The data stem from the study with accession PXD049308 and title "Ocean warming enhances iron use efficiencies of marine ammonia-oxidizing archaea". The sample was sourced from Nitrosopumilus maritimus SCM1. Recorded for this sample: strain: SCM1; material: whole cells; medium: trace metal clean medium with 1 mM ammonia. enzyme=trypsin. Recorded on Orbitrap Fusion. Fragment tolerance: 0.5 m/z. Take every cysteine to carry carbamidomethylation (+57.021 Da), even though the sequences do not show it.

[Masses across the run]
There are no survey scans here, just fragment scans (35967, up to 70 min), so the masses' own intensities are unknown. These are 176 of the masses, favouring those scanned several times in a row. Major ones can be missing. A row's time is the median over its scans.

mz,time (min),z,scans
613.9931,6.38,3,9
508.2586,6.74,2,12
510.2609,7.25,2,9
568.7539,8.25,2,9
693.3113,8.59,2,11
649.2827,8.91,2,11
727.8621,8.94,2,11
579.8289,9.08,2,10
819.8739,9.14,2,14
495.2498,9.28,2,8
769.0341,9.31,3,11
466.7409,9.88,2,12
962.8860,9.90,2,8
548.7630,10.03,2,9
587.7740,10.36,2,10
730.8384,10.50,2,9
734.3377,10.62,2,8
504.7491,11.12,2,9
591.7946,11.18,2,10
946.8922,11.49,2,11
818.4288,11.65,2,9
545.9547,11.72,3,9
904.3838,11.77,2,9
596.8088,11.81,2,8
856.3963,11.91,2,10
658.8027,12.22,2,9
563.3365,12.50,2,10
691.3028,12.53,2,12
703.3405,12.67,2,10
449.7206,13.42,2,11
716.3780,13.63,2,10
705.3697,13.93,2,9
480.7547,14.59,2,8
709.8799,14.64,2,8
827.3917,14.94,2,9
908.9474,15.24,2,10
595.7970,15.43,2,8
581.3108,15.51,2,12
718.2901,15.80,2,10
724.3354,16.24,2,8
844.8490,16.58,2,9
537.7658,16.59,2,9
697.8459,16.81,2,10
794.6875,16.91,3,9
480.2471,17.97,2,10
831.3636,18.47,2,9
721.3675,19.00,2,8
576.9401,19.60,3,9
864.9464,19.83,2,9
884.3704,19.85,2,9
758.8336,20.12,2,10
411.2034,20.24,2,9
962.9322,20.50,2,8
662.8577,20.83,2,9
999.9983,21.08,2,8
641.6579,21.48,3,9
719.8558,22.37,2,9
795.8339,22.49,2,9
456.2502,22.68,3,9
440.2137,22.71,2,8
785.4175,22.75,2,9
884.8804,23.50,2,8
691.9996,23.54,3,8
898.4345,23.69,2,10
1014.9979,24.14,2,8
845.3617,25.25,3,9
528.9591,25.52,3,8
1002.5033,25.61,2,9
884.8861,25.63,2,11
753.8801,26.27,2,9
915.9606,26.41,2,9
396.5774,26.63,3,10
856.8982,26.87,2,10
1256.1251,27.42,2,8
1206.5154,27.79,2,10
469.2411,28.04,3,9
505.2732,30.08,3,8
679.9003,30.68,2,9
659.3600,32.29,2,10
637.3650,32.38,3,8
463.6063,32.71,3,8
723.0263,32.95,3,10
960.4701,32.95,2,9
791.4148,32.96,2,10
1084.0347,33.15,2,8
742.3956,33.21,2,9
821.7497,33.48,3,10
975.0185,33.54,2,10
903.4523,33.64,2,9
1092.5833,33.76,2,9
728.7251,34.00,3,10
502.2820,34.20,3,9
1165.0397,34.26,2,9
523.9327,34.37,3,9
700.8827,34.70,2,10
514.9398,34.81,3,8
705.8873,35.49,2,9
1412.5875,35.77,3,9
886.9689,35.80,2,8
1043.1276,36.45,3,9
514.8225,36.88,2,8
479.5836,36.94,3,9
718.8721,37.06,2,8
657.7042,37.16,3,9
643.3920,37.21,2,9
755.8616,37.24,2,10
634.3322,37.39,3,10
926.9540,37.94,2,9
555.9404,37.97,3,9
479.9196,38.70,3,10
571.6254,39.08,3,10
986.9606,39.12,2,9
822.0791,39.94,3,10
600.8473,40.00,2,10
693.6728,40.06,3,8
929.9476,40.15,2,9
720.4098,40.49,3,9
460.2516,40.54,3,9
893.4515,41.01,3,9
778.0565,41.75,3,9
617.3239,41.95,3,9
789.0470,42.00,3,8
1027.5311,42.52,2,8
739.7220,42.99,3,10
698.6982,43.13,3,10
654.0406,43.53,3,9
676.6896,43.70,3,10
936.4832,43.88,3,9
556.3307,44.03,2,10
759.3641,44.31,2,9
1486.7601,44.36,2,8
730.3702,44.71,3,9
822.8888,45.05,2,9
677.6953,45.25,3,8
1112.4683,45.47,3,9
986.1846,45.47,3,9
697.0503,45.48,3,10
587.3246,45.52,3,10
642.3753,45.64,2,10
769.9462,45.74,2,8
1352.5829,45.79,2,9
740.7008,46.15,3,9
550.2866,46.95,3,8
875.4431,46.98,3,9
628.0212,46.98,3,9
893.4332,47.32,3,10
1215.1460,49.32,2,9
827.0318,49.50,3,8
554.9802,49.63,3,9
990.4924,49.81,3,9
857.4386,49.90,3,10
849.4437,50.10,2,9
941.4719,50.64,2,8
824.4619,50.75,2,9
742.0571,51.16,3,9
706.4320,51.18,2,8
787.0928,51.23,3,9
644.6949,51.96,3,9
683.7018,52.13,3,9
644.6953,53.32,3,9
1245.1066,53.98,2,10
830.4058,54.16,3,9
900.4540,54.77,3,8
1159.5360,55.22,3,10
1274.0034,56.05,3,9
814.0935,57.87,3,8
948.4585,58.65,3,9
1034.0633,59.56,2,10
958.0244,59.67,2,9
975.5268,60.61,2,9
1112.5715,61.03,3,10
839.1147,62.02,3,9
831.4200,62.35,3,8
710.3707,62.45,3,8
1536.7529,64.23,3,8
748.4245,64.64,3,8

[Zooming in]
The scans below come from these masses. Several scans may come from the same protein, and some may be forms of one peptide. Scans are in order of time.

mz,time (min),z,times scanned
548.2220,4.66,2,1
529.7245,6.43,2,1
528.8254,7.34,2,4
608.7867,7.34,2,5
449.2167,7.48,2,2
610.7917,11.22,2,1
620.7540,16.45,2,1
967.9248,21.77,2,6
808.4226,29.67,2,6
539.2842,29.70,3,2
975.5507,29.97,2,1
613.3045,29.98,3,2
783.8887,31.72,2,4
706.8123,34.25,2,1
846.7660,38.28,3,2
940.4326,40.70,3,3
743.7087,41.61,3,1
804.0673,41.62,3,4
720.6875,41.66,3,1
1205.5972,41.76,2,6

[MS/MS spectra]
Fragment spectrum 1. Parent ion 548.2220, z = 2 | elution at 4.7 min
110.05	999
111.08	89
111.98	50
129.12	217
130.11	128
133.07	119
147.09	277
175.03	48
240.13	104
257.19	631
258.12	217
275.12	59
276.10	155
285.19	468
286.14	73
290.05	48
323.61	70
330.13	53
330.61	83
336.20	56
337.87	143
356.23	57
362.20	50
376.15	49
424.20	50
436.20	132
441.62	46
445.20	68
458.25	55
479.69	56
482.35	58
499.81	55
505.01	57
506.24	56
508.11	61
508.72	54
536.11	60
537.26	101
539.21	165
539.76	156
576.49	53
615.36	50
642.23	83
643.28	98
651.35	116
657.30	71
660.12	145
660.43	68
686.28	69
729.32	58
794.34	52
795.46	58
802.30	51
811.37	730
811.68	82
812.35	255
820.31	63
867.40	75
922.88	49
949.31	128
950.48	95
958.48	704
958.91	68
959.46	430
Peak identities:
| m/z | ion |
|---|---|
| 147.09 | y1 |
| 276.10 | y2 |
| 436.20 | y3 |
| 537.26 | y4 |
| 651.35 | y5 |
| 811.37 | y6 |
| 958.48 | y7 |
| 479.69 | y7++ |
| 285.19 | b2 |
| 445.20 | b3 |
| 330.61 | b5++ |
| 820.31 | b6 |
| 949.31 | b7 |
| 129.12 | y1-H2O |
| 794.34 | y6-NH3 |
| 642.23 | b5-H2O |
| 643.28 | b5-NH3 |
| 802.30 | b6-H2O |
| 257.19 | a2 |
| 539.21 | precursor-H2O++ |
| 950.48 | b7 M+1 |
Candidates, best first:
- HFCNTCEK, probability 99%

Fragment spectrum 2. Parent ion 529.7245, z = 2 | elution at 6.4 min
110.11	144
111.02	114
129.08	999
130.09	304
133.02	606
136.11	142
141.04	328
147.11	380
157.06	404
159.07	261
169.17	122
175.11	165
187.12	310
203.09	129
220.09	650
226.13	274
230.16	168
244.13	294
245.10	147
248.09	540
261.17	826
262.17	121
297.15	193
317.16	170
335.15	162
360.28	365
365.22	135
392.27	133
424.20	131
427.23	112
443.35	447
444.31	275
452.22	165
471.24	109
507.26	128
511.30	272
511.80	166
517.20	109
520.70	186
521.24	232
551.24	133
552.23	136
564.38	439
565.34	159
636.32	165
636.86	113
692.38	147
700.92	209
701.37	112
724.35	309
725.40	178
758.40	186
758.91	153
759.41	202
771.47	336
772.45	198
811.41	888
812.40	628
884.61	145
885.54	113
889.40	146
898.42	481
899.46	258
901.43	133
Peak identities:
| m/z | ion |
|---|---|
| 147.11 | y1 |
| 261.17 | y2 |
| 360.28 | y3 |
| 507.26 | y4 |
| 564.38 | y5 |
| 724.35 | y6 |
| 811.41 | y7 |
| 898.42 | y8 |
| 248.09 | b2 |
| 335.15 | b3 |
| 552.23 | b5 |
| 129.08 | y1-H2O |
| 244.13 | y2-NH3 |
| 230.16 | b2-H2O |
| 317.16 | b3-H2O |
| 133.02 | a1 |
| 220.09 | a2 |
| 520.70 | precursor-H2O++ |
| 565.34 | y5 M+1 |
| 725.40 | y6 M+1 |
| 899.46 | y8 M+1 |
Candidates, best first:
- CSSCGFVNK, probability 99%

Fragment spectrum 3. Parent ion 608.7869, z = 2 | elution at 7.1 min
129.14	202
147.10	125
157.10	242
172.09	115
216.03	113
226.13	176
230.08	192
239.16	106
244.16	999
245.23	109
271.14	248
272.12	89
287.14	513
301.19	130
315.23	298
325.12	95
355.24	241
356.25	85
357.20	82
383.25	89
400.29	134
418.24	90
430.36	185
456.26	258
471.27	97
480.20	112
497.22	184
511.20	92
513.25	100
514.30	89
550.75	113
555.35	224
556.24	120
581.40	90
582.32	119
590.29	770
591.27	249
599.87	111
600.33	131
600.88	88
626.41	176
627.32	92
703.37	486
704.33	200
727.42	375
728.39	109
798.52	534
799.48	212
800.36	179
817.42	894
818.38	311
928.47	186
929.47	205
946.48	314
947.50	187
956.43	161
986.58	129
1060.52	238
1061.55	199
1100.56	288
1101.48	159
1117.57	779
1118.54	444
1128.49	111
Peak identities:
| m/z | ion |
|---|---|
| 147.10 | y1 |
| 244.16 | y2 |
| 315.23 | y3 |
| 430.36 | y4 |
| 590.29 | y5 |
| 703.37 | y6 |
| 817.42 | y7 |
| 946.48 | y8 |
| 1060.52 | y9 |
| 1117.57 | y10 |
| 157.10 | b2 |
| 271.14 | b3 |
| 400.29 | b4 |
| 226.13 | y2-H2O |
| 928.47 | y8-H2O |
| 929.47 | y8-NH3 |
| 383.25 | b4-NH3 |
| 497.22 | b5-NH3 |
| 956.43 | b9-NH3 |
| 129.14 | a2 or y1-H2O |
| 599.87 | precursor-H2O++ |
| 591.27 | y5 M+1 |
| 704.33 | y6 M+1 |
| 818.38 | y7 M+1 |
| 947.50 | y8 M+1 |
| 1061.55 | y9 M+1 |
| 1118.54 | y10 M+1 |
Candidates, best first:
- VGNENLCDAPK, probability 99%

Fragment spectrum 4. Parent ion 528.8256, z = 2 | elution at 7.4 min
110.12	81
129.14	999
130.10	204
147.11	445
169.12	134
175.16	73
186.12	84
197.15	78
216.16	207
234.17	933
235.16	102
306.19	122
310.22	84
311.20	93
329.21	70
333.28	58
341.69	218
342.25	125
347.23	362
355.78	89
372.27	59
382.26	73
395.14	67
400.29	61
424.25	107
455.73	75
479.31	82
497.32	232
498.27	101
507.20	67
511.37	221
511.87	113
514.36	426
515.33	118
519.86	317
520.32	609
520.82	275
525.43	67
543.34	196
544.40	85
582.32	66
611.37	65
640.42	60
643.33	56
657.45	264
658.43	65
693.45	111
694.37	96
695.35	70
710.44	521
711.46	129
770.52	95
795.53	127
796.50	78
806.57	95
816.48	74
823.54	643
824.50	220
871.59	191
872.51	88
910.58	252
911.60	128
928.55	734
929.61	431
Peak identities:
| m/z | ion |
|---|---|
| 147.11 | y1 |
| 234.17 | y2 |
| 347.23 | y3 |
| 543.34 | y5 |
| 657.45 | y6 |
| 770.52 | y7 |
| 871.59 | y8 |
| 928.55 | y9 |
| 186.12 | b2 |
| 400.29 | b4 |
| 514.36 | b5 |
| 611.37 | b6 |
| 306.19 | b6++ |
| 710.44 | b7 |
| 355.78 | b7++ |
| 823.54 | b8 |
| 910.58 | b9 |
| 129.14 | y1-H2O |
| 216.16 | y2-H2O |
| 525.43 | y5-H2O |
| 640.42 | y6-NH3 |
| 169.12 | b2-NH3 |
| 382.26 | b4-H2O |
| 497.32 | b5-NH3 |
| 693.45 | b7-NH3 |
| 806.57 | b8-NH3 |
| 372.27 | a4 |
| 795.53 | a8 |
| 519.86 | precursor-H2O++ |
| 498.27 | b5-NH3 M+1 |
| 515.33 | b5 M+1 |
| 544.40 | y5 M+1 |
| 658.43 | y6 M+1 |
| 711.46 | b7 M+1 |
| 824.50 | b8 M+1 |
| 872.51 | y8 M+1 |
| 911.60 | b9 M+1 |
| 929.61 | y9 M+1 |
Candidates, best first:
- KGTINPVISK, probability 99%

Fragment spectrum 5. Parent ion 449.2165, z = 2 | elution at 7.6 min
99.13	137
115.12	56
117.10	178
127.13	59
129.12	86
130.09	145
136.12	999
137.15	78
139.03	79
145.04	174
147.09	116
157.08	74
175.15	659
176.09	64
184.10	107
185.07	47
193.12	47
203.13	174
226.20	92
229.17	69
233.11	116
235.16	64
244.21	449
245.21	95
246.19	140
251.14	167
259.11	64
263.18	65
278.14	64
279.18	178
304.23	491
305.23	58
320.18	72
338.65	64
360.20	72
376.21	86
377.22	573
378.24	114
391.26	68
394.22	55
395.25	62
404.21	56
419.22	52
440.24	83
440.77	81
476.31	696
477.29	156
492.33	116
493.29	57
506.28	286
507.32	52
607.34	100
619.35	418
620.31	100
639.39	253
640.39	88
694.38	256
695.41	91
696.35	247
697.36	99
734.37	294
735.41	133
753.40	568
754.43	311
Peak identities:
| m/z | ion |
|---|---|
| 175.15 | y1 |
| 246.19 | y2 |
| 377.22 | y3 |
| 476.31 | y4 |
| 639.39 | y5 |
| 320.18 | y5++ |
| 696.35 | y6 |
| 753.40 | y7 |
| 145.04 | b2 |
| 259.11 | b4 |
| 157.08 | y1-H2O |
| 229.17 | y2-NH3 |
| 360.20 | y3-NH3 |
| 127.13 | b2-H2O |
| 184.10 | b3-H2O |
| 404.21 | b5-H2O |
| 117.10 | a2 |
| 394.22 | a5 |
| 440.24 | precursor-H2O++ |
| 136.12 | Y immonium |
| 378.24 | y3 M+1 |
| 477.29 | y4 M+1 |
| 640.39 | y5 M+1 |
| 697.36 | y6 M+1 |
| 754.43 | y7 M+1 |
Candidates, best first:
- GSGGYVMAR, probability 99%

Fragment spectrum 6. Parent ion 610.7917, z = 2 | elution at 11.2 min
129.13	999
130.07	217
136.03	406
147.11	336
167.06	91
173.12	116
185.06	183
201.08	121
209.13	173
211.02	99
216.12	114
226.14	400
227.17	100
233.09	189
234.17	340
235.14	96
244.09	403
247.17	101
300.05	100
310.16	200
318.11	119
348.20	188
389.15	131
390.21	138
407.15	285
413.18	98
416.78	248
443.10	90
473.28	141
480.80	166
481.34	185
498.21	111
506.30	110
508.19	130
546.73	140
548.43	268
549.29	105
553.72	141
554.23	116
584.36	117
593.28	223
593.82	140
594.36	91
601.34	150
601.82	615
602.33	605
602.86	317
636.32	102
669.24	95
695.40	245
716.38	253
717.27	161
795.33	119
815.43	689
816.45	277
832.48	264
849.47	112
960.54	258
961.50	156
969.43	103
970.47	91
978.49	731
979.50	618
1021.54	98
Peak identities:
| m/z | ion |
|---|---|
| 147.11 | y1 |
| 234.17 | y2 |
| 348.20 | y3 |
| 548.43 | y5 |
| 695.40 | y6 |
| 832.48 | y7 |
| 416.78 | y7++ |
| 960.54 | y9 |
| 480.80 | y9++ |
| 318.11 | b3 |
| 389.15 | b4 |
| 129.13 | y1-H2O |
| 216.12 | y2-H2O |
| 815.43 | y7-NH3 |
| 300.05 | b3-H2O |
| 508.19 | b5-H2O |
| 969.43 | b9-H2O |
| 233.09 | a2 |
| 498.21 | a5 |
| 601.82 | precursor-H2O++ |
| 549.29 | y5 M+1 |
| 816.45 | y7-NH3 M+1 |
| 961.50 | y9 M+1 |
Candidates, best first:
- EMGAHFTVNSK, probability 99%

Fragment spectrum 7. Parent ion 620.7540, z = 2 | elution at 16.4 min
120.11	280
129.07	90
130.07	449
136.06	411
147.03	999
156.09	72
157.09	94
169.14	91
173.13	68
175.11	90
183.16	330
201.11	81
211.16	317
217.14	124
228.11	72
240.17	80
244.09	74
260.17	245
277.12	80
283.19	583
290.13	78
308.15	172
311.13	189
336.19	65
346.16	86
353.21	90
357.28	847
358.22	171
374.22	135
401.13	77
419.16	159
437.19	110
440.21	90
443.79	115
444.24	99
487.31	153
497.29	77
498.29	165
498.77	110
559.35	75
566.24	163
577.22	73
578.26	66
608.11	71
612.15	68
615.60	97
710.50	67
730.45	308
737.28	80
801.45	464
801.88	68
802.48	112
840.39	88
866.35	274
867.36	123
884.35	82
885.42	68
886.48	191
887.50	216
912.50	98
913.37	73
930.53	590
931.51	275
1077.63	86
Peak identities:
| m/z | ion |
|---|---|
| 147.03 | y1 |
| 260.17 | y2 |
| 357.28 | y3 |
| 308.15 | b2 |
| 437.19 | b3 |
| 566.24 | b4 |
| 884.35 | b7 |
| 129.07 | y1-H2O |
| 130.07 | y1-NH3 |
| 440.21 | y4-H2O |
| 497.29 | y5-H2O |
| 498.29 | y5-NH3 |
| 290.13 | b2-H2O |
| 419.16 | b3-H2O |
| 866.35 | b7-H2O |
| 358.22 | y3 M+1 |
| 867.36 | b7-H2O M+1 |
Candidates, best first:
- FCEECGTPLQ, probability 99%

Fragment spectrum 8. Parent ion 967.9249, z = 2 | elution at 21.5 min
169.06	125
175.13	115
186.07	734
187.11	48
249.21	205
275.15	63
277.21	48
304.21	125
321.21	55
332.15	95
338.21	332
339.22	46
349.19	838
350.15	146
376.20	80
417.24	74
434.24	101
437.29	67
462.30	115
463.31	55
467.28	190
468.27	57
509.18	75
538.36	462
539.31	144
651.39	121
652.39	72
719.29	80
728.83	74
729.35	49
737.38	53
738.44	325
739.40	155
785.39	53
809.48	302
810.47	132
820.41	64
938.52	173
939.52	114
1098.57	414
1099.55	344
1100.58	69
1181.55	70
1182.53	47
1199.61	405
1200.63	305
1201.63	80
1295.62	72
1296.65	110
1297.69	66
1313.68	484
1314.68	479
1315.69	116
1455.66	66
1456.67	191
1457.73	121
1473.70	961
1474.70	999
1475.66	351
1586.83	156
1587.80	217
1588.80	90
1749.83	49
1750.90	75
Peak identities:
| m/z | ion |
|---|---|
| 175.13 | y1 |
| 338.21 | y2 |
| 467.28 | y3 |
| 538.36 | y4 |
| 651.39 | y5 |
| 738.44 | y6 |
| 809.48 | y7 |
| 938.52 | y8 |
| 1098.57 | y9 |
| 1199.61 | y10 |
| 1313.68 | y11 |
| 1473.70 | y12 |
| 737.38 | y12++ |
| 1586.83 | y13 |
| 1749.83 | y14 |
| 186.07 | b2 |
| 349.19 | b3 |
| 462.30 | b4 |
| 1181.55 | y10-H2O |
| 1295.62 | y11-H2O |
| 1296.65 | y11-NH3 |
| 1455.66 | y12-H2O |
| 1456.67 | y12-NH3 |
| 169.06 | b2-NH3 |
| 332.15 | b3-NH3 |
| 719.29 | b6-NH3 |
| 820.41 | b7-NH3 |
| 434.24 | a4 |
| 350.15 | b3 M+1 |
| 468.27 | y3 M+1 |
| 539.31 | y4 M+1 |
| 739.40 | y6 M+1 |
| 810.47 | y7 M+1 |
| 1099.55 | y9 M+1 |
| 1200.63 | y10 M+1 |
| 1297.69 | y11-NH3 M+1 |
| 1314.68 | y11 M+1 |
| 1457.73 | y12-NH3 M+1 |
| 1474.70 | y12 M+1 |
Candidates, best first:
- GQYICNTCEASIAEYR, probability 99%

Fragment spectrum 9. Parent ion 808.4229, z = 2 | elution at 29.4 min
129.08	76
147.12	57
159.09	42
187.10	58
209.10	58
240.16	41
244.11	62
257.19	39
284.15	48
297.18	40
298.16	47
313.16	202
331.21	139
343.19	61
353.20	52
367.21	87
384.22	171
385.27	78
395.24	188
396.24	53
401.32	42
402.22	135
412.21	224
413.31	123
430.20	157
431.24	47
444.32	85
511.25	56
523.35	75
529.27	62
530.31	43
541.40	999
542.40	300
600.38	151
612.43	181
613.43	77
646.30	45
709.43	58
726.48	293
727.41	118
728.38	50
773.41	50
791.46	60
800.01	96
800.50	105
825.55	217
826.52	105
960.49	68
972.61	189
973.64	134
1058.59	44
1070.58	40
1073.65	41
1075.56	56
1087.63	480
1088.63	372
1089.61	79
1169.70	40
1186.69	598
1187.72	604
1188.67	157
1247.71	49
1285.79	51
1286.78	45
Peak identities:
| m/z | ion |
|---|---|
| 147.12 | y1 |
| 444.32 | y4 |
| 541.40 | y5 |
| 612.43 | y6 |
| 726.48 | y7 |
| 825.55 | y8 |
| 972.61 | y9 |
| 1087.63 | y10 |
| 1186.69 | y11 |
| 1285.79 | y12 |
| 129.08 | b2 |
| 244.11 | b3 |
| 331.21 | b4 |
| 430.20 | b5 |
| 529.27 | b6 |
| 791.46 | b8 |
| 1075.56 | b11 |
| 523.35 | y5-H2O |
| 709.43 | y7-NH3 |
| 1070.58 | y10-NH3 |
| 1169.70 | y11-NH3 |
| 313.16 | b4-H2O |
| 412.21 | b5-H2O |
| 511.25 | b6-H2O |
| 773.41 | b8-H2O |
| 1058.59 | b11-NH3 |
| 402.22 | a5 |
| 431.24 | b5 M+1 |
| 542.40 | y5 M+1 |
| 613.43 | y6 M+1 |
| 727.41 | y7 M+1 |
| 826.52 | y8 M+1 |
| 973.64 | y9 M+1 |
| 1088.63 | y10 M+1 |
| 1286.78 | y12 M+1 |
Candidates, best first:
- GADSVVDFVNAPPTVK, probability 99%

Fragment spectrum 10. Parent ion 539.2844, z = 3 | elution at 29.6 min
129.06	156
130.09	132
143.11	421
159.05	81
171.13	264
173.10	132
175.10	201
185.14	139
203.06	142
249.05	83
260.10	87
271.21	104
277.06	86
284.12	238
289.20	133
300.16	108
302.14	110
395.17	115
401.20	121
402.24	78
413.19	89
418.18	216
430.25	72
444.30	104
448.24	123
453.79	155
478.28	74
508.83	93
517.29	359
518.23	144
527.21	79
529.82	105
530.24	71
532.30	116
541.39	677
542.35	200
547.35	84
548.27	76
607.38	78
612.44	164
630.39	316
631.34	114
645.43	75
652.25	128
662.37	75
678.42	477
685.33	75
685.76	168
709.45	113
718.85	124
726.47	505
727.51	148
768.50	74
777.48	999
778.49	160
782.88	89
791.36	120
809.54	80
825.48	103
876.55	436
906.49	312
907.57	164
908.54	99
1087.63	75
The same neutral mass as scan 9, in a different charge state and at about the same time. The peaks in common include scan 9's b5, b8, y4, y5, y6, y7, y8 and y10.
Peak identities:
| m/z | ion |
|---|---|
| 444.30 | y4 |
| 541.39 | y5 |
| 271.21 | y5++ |
| 612.44 | y6 |
| 726.47 | y7 |
| 825.48 | y8 |
| 1087.63 | y10 |
| 129.06 | b2 |
| 430.25 | b5 |
| 791.36 | b8 |
| 685.76 | b14++ |
| 709.45 | y7-NH3 |
| 542.35 | y5 M+1 |
| 727.51 | y7 M+1 |
Candidates, best first:
- GADSVVDFVNAPPTVK, probability 99%

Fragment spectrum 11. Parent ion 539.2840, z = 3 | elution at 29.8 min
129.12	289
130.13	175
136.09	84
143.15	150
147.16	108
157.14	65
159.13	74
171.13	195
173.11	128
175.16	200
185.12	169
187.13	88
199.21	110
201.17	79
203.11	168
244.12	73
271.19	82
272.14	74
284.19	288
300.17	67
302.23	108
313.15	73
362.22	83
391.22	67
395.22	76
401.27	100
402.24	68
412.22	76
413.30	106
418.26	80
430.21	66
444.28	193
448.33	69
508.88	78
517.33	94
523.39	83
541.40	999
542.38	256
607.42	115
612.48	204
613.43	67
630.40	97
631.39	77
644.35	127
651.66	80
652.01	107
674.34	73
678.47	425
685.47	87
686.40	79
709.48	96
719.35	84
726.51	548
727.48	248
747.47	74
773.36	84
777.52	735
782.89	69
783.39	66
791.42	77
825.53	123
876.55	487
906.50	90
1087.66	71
The same neutral mass as scan 9, at another charge and at about the same time. The peaks in common include scan 9's b8, y1, y4, y5, y6, y7, y8 and y10.
Peak identities:
| m/z | ion |
|---|---|
| 147.16 | y1 |
| 444.28 | y4 |
| 541.40 | y5 |
| 271.19 | y5++ |
| 612.48 | y6 |
| 726.51 | y7 |
| 825.53 | y8 |
| 413.30 | y8++ |
| 1087.66 | y10 |
| 129.12 | b2 |
| 244.12 | b3 |
| 430.21 | b5 |
| 644.35 | b7 |
| 791.42 | b8 |
| 523.39 | y5-H2O |
| 709.48 | y7-NH3 |
| 313.15 | b4-H2O |
| 412.22 | b5-H2O |
| 773.36 | b8-H2O |
| 542.38 | y5 M+1 |
| 613.43 | y6 M+1 |
| 727.48 | y7 M+1 |
Candidates, best first:
- GADSVVDFVNAPPTVK, probability 99%

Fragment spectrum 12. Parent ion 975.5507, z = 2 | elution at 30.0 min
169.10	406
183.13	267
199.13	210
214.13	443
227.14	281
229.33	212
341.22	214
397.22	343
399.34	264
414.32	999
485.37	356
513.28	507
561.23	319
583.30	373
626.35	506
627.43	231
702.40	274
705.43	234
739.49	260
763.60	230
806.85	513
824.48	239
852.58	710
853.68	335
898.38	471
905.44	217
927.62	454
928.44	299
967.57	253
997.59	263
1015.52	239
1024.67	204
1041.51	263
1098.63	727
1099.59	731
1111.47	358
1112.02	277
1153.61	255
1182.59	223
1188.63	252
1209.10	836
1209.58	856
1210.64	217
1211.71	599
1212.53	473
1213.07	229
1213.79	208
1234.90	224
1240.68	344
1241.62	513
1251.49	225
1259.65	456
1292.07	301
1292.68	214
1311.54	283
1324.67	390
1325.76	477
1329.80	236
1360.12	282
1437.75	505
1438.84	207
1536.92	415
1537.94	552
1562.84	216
Peak identities:
| m/z | ion |
|---|---|
| 485.37 | y5 |
| 927.62 | y9 |
| 1041.51 | y10 |
| 1098.63 | y11 |
| 1211.71 | y12 |
| 1324.67 | y13 |
| 1437.75 | y14 |
| 1536.92 | y15 |
| 513.28 | b5 |
| 626.35 | b6 |
| 739.49 | b7 |
| 852.58 | b8 |
| 397.22 | b4-NH3 |
| 414.32 | y4 or b4 |
| 824.48 | y16-H2O++ or a8 |
| 627.43 | b6 M+1 |
| 853.68 | b8 M+1 |
| 928.44 | y9 M+1 |
| 1212.53 | y12 M+1 |
| 1438.84 | y14 M+1 |
Candidates, best first:
- KVGEVILLGNPEESAPLGK, probability 99%

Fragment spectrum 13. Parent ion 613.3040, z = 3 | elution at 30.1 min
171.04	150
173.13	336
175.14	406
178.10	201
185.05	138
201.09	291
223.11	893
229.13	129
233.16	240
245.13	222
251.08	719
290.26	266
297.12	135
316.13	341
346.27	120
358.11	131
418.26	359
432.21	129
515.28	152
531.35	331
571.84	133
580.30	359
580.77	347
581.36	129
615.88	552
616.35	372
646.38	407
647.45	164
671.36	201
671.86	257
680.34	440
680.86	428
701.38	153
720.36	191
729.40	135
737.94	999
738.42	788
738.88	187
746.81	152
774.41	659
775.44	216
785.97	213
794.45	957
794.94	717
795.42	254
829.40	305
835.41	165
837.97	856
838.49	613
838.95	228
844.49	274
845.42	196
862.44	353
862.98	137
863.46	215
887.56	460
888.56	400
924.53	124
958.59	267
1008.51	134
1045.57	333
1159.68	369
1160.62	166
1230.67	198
Peak identities:
| m/z | ion |
|---|---|
| 175.14 | y1 |
| 290.26 | y2 |
| 418.26 | y3 |
| 531.35 | y4 |
| 646.38 | y5 |
| 774.41 | y6 |
| 887.56 | y7 |
| 958.59 | y8 |
| 1045.57 | y9 |
| 1159.68 | y10 |
| 580.30 | y10++ |
| 1230.67 | y11 |
| 615.88 | y11++ |
| 680.34 | y12++ |
| 737.94 | y13++ |
| 794.45 | y14++ |
| 837.97 | y15++ |
| 251.08 | b2 |
| 671.36 | y12-H2O++ |
| 233.16 | b2-H2O |
| 346.27 | b3-H2O |
| 223.11 | a2 |
| 647.45 | y5 M+1 |
| 775.44 | y6 M+1 |
| 1160.62 | y10 M+1 |
Candidates, best first:
- YSLDEANSALQDLKDR, probability 99%

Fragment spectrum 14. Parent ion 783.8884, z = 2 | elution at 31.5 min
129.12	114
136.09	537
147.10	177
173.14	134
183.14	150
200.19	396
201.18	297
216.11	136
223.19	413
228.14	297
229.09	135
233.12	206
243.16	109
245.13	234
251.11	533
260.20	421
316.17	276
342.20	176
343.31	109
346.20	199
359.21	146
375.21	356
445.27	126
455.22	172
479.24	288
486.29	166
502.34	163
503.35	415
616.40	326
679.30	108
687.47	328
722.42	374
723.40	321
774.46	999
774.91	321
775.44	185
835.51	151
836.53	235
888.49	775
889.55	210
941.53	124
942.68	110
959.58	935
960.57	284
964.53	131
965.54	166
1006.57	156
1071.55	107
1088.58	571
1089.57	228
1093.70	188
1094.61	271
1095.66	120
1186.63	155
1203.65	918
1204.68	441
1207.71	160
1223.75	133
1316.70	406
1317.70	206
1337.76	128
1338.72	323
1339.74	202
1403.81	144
Compared with scan 13, the neutral mass is about 271.13 Da lighter. The peaks in common include that scan's b2. Moved by the same mass: that scan's y3 to 147.10 (y1 here), y4 to 260.20 (y2 here), y5 to 375.21 (y3 here), y6 to 503.35 (y4 here), y7 to 616.40 (y5 here).
Peak identities:
| m/z | ion |
|---|---|
| 147.10 | y1 |
| 260.20 | y2 |
| 375.21 | y3 |
| 503.35 | y4 |
| 616.40 | y5 |
| 687.47 | y6 |
| 774.46 | y7 |
| 888.49 | y8 |
| 959.58 | y9 |
| 1088.58 | y10 |
| 1203.65 | y11 |
| 1316.70 | y12 |
| 1403.81 | y13 |
| 251.11 | b2 |
| 479.24 | b4 |
| 679.30 | b6 |
| 129.12 | y1-H2O |
| 243.16 | y2-NH3 |
| 486.29 | y4-NH3 |
| 941.53 | y9-H2O |
| 1071.55 | y10-NH3 |
| 1186.63 | y11-NH3 |
| 233.12 | b2-H2O |
| 346.20 | b3-H2O |
| 223.19 | a2 |
| 774.91 | precursor-H2O++ |
| 889.55 | y8 M+1 |
| 960.57 | y9 M+1 |
| 1089.57 | y10 M+1 |
| 1204.68 | y11 M+1 |
| 1317.70 | y12 M+1 |
Candidates, best first:
- YSLDEANSALQDLK, probability 99%

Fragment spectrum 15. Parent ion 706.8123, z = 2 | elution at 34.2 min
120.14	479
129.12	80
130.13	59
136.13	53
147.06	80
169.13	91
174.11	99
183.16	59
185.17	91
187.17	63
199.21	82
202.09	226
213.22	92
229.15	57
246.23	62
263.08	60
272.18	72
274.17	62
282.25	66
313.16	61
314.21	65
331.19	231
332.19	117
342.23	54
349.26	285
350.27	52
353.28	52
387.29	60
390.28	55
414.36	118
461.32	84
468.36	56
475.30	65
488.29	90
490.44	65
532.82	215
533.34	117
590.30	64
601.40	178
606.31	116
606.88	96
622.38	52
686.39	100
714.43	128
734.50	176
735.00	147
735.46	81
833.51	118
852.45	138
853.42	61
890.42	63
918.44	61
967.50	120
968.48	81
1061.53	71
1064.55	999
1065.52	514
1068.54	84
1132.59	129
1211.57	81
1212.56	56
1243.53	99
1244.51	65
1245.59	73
Peak identities:
| m/z | ion |
|---|---|
| 147.06 | y1 |
| 390.28 | y3 |
| 461.32 | y4 |
| 590.30 | y5 |
| 353.28 | y6++ |
| 852.45 | y7 |
| 967.50 | y8 |
| 1064.55 | y9 |
| 532.82 | y9++ |
| 1211.57 | y10 |
| 606.31 | y10++ |
| 202.09 | b2 |
| 349.26 | b3 |
| 129.12 | y1-H2O |
| 475.30 | y8-H2O++ |
| 185.17 | b2-NH3 |
| 331.19 | b3-H2O |
| 174.11 | a2 |
| 533.34 | a5 |
| 120.14 | F immonium |
| 350.27 | b3 M+1 |
| 853.42 | y7 M+1 |
| 968.48 | y8 M+1 |
| 1065.52 | y9 M+1 |
| 1212.56 | y10 M+1 |
Candidates, best first:
- NSFPDFDEAGWK, probability 99%

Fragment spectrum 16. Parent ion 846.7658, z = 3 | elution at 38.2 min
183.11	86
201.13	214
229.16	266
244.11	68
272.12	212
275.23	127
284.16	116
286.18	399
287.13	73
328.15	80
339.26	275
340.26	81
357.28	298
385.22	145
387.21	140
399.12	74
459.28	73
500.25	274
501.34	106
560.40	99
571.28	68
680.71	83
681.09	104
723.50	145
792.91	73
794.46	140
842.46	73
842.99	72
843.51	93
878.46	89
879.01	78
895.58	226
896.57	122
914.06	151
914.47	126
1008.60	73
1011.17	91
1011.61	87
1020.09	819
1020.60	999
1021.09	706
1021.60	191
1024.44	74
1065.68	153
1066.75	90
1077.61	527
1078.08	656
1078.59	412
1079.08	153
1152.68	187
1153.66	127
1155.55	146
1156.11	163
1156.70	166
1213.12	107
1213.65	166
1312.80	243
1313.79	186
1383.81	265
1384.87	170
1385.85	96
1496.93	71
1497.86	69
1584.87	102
Peak identities:
| m/z | ion |
|---|---|
| 275.23 | y2 |
| 459.28 | y4 |
| 560.40 | y5 |
| 723.50 | y6 |
| 794.46 | y7 |
| 895.58 | y8 |
| 1008.60 | y9 |
| 1065.68 | y10 |
| 1152.68 | y11 |
| 1312.80 | y12 |
| 1383.81 | y13 |
| 1496.93 | y14 |
| 792.91 | y15++ |
| 842.99 | y16++ |
| 878.46 | y17++ |
| 914.06 | y18++ |
| 1020.09 | y20++ |
| 680.71 | y20+++ |
| 1077.61 | y21++ |
| 1213.12 | y24++ |
| 229.16 | b2 |
| 286.18 | b3 |
| 385.22 | b4 |
| 500.25 | b5 |
| 1155.55 | b12 |
| 1011.17 | y20-H2O++ |
| 1024.44 | b11-H2O |
| 201.13 | a2 |
| 357.28 | a4 |
| 501.34 | b5 M+1 |
| 896.57 | y8 M+1 |
| 1066.75 | y10 M+1 |
| 1153.66 | y11 M+1 |
| 1313.79 | y12 M+1 |
| 1384.87 | y13 M+1 |
| 1497.86 | y14 M+1 |
Candidates, best first:
- LDGVDPDAATSLACSGLTAYTAIKK, probability 99%

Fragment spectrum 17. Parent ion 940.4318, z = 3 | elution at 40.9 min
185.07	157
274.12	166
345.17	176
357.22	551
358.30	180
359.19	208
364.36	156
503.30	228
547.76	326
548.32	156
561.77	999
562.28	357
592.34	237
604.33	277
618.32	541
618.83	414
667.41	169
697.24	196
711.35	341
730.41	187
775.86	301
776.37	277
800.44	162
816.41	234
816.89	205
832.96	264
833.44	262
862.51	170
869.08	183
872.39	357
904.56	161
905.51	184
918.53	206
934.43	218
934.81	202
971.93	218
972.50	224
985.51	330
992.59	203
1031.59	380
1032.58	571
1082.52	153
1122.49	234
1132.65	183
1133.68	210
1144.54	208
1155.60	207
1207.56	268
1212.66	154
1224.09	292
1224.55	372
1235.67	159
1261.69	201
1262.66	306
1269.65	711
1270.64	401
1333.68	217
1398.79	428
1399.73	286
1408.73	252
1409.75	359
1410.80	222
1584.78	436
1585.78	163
Peak identities:
| m/z | ion |
|---|---|
| 592.34 | y5 |
| 992.59 | y9 |
| 1155.60 | y10 |
| 1212.66 | y11 |
| 1269.65 | y12 |
| 1398.79 | y13 |
| 1584.78 | y14 |
| 1144.54 | y20++ |
| 1224.55 | y21++ |
| 816.41 | y21+++ |
| 274.12 | b3 |
| 872.39 | b8 |
| 985.51 | b9 |
| 1122.49 | b10 |
| 561.77 | b10++ |
| 1235.67 | b11 |
| 618.32 | b11++ |
| 711.35 | b12++ |
| 775.86 | b13++ |
| 832.96 | b15++ |
| 971.93 | b17++ |
| 905.51 | b16-H2O++ or y24-H2O+++ |
| 934.81 | precursor-H2O+++ |
| 1270.64 | y12 M+1 |
| 1399.73 | y13 M+1 |
| 1585.78 | y14 M+1 |
Candidates, best first:
- SEGVCHSDLHLWEGGYDLGDGQFLK, probability 99%

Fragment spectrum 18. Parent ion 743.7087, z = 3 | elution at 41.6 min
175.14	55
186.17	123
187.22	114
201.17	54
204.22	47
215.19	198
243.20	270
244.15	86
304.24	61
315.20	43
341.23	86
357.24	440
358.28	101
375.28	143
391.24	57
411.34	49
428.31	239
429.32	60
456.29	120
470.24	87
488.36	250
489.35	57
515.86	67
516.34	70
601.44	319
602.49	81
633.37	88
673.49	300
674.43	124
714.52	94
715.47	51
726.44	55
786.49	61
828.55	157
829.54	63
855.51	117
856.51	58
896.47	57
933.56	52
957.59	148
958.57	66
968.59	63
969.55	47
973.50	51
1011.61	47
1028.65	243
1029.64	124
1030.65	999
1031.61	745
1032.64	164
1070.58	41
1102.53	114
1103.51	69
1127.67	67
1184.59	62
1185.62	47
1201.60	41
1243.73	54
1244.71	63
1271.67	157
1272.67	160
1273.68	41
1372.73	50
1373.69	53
Peak identities:
| m/z | ion |
|---|---|
| 175.14 | y1 |
| 304.24 | y2 |
| 375.28 | y3 |
| 488.36 | y4 |
| 601.44 | y5 |
| 714.52 | y6 |
| 828.55 | y7 |
| 957.59 | y8 |
| 1028.65 | y9 |
| 1127.67 | y10 |
| 243.20 | b2 |
| 633.37 | b5 |
| 973.50 | b8 |
| 1102.53 | b9 |
| 1201.60 | b10 |
| 1272.67 | b11 |
| 357.24 | y3-H2O |
| 1011.61 | y9-NH3 |
| 1184.59 | b10-NH3 |
| 215.19 | a2 |
| 489.35 | y4 M+1 |
| 602.49 | y5 M+1 |
| 715.47 | y6 M+1 |
| 829.54 | y7 M+1 |
| 958.57 | y8 M+1 |
| 1029.64 | y9 M+1 |
| 1103.51 | b9 M+1 |
| 1185.62 | b10-NH3 M+1 |
| 1273.68 | b11 M+1 |
Candidates, best first:
- IEFENPNEEVAENLILAER, probability 99%

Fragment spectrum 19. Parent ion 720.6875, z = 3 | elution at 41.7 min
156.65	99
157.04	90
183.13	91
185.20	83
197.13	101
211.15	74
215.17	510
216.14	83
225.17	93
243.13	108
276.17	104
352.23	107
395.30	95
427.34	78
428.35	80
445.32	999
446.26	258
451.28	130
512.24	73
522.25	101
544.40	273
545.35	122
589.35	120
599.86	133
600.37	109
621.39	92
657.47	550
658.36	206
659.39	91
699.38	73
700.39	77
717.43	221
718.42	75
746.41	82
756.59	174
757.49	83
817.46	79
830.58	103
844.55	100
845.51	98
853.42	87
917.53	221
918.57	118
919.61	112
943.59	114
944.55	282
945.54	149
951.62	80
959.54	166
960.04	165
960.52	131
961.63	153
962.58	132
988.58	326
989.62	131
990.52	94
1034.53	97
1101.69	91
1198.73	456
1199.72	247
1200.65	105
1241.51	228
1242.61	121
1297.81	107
Peak identities:
| m/z | ion |
|---|---|
| 445.32 | y4 |
| 544.40 | y5 |
| 657.47 | y6 |
| 756.59 | y7 |
| 919.61 | y8 |
| 1034.53 | y9 |
| 276.17 | b3 |
| 1241.51 | b12 |
| 621.39 | b12++ |
| 427.34 | y4-H2O |
| 428.35 | y4-NH3 |
| 817.46 | b8-H2O |
| 446.26 | y4 M+1 |
| 545.35 | y5 M+1 |
| 658.36 | y6 M+1 |
| 757.49 | y7 M+1 |
| 1242.61 | b12 M+1 |
Candidates, best first:
- SMGLFQNGGYADYVLVPNSK, probability 90%

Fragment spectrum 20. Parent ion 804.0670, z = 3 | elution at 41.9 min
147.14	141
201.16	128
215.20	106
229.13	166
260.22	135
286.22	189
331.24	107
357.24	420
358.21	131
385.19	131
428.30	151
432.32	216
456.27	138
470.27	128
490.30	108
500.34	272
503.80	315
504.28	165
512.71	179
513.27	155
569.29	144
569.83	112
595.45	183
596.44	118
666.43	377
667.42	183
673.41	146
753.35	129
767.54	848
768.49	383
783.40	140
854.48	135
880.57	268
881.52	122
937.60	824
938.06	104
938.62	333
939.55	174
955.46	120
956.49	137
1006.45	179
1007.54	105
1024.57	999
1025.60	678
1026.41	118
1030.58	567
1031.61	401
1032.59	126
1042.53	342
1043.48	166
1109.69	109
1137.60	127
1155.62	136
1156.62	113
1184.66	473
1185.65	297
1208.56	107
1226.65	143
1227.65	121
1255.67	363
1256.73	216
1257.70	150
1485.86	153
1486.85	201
Compared with scan 16, the neutral mass is about 128.10 Da lighter. Shared peaks include scan 16's b2, b3, b4, b5 and b12. Moved by the same mass: scan 16's y2 to 147.14 (y1 here), y4 to 331.24 (y3 here), y5 to 432.32 (y4 here), y6 to 595.45 (y5 here), y7 to 666.43 (y6 here).
Peak identities:
| m/z | ion |
|---|---|
| 147.14 | y1 |
| 260.22 | y2 |
| 331.24 | y3 |
| 432.32 | y4 |
| 595.45 | y5 |
| 666.43 | y6 |
| 767.54 | y7 |
| 880.57 | y8 |
| 937.60 | y9 |
| 1024.57 | y10 |
| 1184.66 | y11 |
| 1255.67 | y12 |
| 229.13 | b2 |
| 286.22 | b3 |
| 385.19 | b4 |
| 500.34 | b5 |
| 783.40 | b8 |
| 854.48 | b9 |
| 955.46 | b10 |
| 1042.53 | b11 |
| 1155.62 | b12 |
| 1226.65 | b13 |
| 1137.60 | b12-H2O |
| 201.16 | a2 |
| 569.29 | b12-H2O++ or a6 |
| 667.42 | y6 M+1 |
| 768.49 | y7 M+1 |
| 881.52 | y8 M+1 |
| 1025.60 | y10 M+1 |
| 1043.48 | b11 M+1 |
| 1156.62 | b12 M+1 |
| 1185.65 | y11 M+1 |
| 1227.65 | b13 M+1 |
| 1256.73 | y12 M+1 |
Candidates, best first:
- LDGVDPDAATSLACSGLTAYTAIK, probability 99%

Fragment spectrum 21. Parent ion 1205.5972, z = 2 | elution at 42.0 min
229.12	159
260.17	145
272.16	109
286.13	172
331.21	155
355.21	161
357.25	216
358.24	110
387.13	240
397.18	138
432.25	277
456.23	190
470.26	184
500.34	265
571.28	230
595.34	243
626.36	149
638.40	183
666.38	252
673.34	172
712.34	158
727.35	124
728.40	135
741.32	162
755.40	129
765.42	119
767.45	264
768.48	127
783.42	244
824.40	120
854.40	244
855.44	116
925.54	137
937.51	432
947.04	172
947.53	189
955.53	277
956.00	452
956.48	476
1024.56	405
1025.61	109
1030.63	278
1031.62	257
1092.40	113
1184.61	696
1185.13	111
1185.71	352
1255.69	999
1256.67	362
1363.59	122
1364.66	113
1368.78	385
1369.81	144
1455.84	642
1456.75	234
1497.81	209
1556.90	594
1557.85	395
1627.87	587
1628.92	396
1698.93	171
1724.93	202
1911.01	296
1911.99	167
The same neutral mass as scan 20, in a different charge state and at about the same time. Recurring here: scan 20's y4, y5, y6, y7, y9, y10, y11 and y12.
Peak identities:
| m/z | ion |
|---|---|
| 260.17 | y2 |
| 331.21 | y3 |
| 432.25 | y4 |
| 595.34 | y5 |
| 666.38 | y6 |
| 767.45 | y7 |
| 937.51 | y9 |
| 1024.56 | y10 |
| 1184.61 | y11 |
| 1255.69 | y12 |
| 1368.78 | y13 |
| 1455.84 | y14 |
| 728.40 | y14++ |
| 1556.90 | y15 |
| 1627.87 | y16 |
| 1698.93 | y17 |
| 1911.01 | y19 |
| 956.48 | y19++ |
| 229.12 | b2 |
| 286.13 | b3 |
| 500.34 | b5 |
| 712.34 | b7 |
| 783.42 | b8 |
| 854.40 | b9 |
| 955.53 | b10 |
| 947.04 | y19-H2O++ |
| 765.42 | b8-H2O |
| 357.25 | a4 |
| 755.40 | a8 |
| 768.48 | y7 M+1 |
| 855.44 | b9 M+1 |
| 1025.61 | y10 M+1 |
| 1256.67 | y12 M+1 |
| 1369.81 | y13 M+1 |
| 1456.75 | y14 M+1 |
| 1557.85 | y15 M+1 |
| 1628.92 | y16 M+1 |
| 1911.99 | y19 M+1 |
Candidates, best first:
- LDGVDPDAATSLACSGLTAYTAIK, probability 99%

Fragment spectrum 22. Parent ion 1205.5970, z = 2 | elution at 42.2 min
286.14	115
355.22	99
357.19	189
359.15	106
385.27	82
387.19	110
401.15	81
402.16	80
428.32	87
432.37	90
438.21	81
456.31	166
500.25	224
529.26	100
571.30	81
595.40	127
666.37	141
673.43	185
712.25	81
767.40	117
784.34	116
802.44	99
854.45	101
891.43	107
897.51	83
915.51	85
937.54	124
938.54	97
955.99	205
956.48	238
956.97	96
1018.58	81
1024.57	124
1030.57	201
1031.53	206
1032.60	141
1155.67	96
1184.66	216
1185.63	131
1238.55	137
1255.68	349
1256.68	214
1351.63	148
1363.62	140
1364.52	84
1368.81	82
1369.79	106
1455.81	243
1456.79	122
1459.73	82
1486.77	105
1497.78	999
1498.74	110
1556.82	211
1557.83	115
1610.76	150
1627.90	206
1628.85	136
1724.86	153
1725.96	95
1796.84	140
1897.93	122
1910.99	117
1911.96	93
Same neutral mass as scan 20, at another charge and at about the same time. The peaks in common include that scan's y4, y5, y6, y7, y9, y10, y11 and y12.
Peak identities:
| m/z | ion |
|---|---|
| 432.37 | y4 |
| 595.40 | y5 |
| 666.37 | y6 |
| 767.40 | y7 |
| 937.54 | y9 |
| 1024.57 | y10 |
| 1184.66 | y11 |
| 1255.68 | y12 |
| 1368.81 | y13 |
| 1455.81 | y14 |
| 1556.82 | y15 |
| 1627.90 | y16 |
| 1910.99 | y19 |
| 955.99 | y19++ |
| 286.14 | b3 |
| 385.27 | b4 |
| 500.25 | b5 |
| 712.25 | b7 |
| 854.45 | b9 |
| 1155.67 | b12 |
| 357.19 | a4 |
| 1185.63 | y11 M+1 |
| 1256.68 | y12 M+1 |
| 1456.79 | y14 M+1 |
| 1557.83 | y15 M+1 |
| 1628.85 | y16 M+1 |
| 1911.96 | y19 M+1 |
Candidates, best first:
- LDGVDPDAATSLACSGLTAYTAIK, probability 99%

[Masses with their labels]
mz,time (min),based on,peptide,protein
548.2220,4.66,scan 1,HFCNTCEK,Zinc-ribbon domain-containing protein (A9A2X7)
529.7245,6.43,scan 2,CSSCGFVNK,Zinc-ribbon domain-containing protein (A9A2X7)
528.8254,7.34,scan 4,KGTINPVISK,Alcohol dehydrogenase GroES domain protein (A9A206)
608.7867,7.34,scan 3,VGNENLCDAPK,Alcohol dehydrogenase GroES domain protein (A9A206)
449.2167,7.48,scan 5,GSGGYVMAR,Zinc-ribbon domain-containing protein (A9A2X7)
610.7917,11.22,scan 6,EMGAHFTVNSK,Alcohol dehydrogenase GroES domain protein (A9A206)
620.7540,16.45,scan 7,FCEECGTPLQ,Zinc-ribbon domain-containing protein (A9A2X7)
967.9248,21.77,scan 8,GQYICNTCEASIAEYR,Zinc-ribbon domain-containing protein (A9A2X7)
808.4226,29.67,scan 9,GADSVVDFVNAPPTVK,Alcohol dehydrogenase GroES domain protein (A9A206)
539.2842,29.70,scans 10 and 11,GADSVVDFVNAPPTVK,Alcohol dehydrogenase GroES domain protein (A9A206)
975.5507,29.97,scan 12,KVGEVILLGNPEESAPLGK,Zinc-ribbon domain-containing protein (A9A2X7)
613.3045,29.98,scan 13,YSLDEANSALQDLKDR,Alcohol dehydrogenase GroES domain protein (A9A206)
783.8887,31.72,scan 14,YSLDEANSALQDLK,Alcohol dehydrogenase GroES domain protein (A9A206)
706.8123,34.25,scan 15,NSFPDFDEAGWK,priS
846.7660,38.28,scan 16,LDGVDPDAATSLACSGLTAYTAIKK,Alcohol dehydrogenase GroES domain protein (A9A206)
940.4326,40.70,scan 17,SEGVCHSDLHLWEGGYDLGDGQFLK,Alcohol dehydrogenase GroES domain protein (A9A206)
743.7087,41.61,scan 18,IEFENPNEEVAENLILAER,Zinc-ribbon domain-containing protein (A9A2X7)
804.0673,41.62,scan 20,LDGVDPDAATSLACSGLTAYTAIK,Alcohol dehydrogenase GroES domain protein (A9A206)
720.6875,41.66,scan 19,SMGLFQNGGYADYVLVPNSK,Alcohol dehydrogenase GroES domain protein (A9A206)
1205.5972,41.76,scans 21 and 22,LDGVDPDAATSLACSGLTAYTAIK,Alcohol dehydrogenase GroES domain protein (A9A206)

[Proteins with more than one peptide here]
- Scans 1, 2, 5, 7, 8, 12 and 18: 7 peptides of Zinc-ribbon domain-containing protein (Nmar_0209, A9A2X7). These scans cover residues 12-20, 52-59, 67-101, 215-242 and 247-256 of its 256 residues.
- Scans 3, 4, 6, 9, 10, 11, 13, 14, 16, 17, 19, 20, 21 and 22: 10 peptides of Alcohol dehydrogenase GroES domain protein (Nmar_0523, A9A206). These scans cover residues 34-58, 110-140, 145-169, 217-227, 243-258, 314-323 and 325-340 of its 350 residues.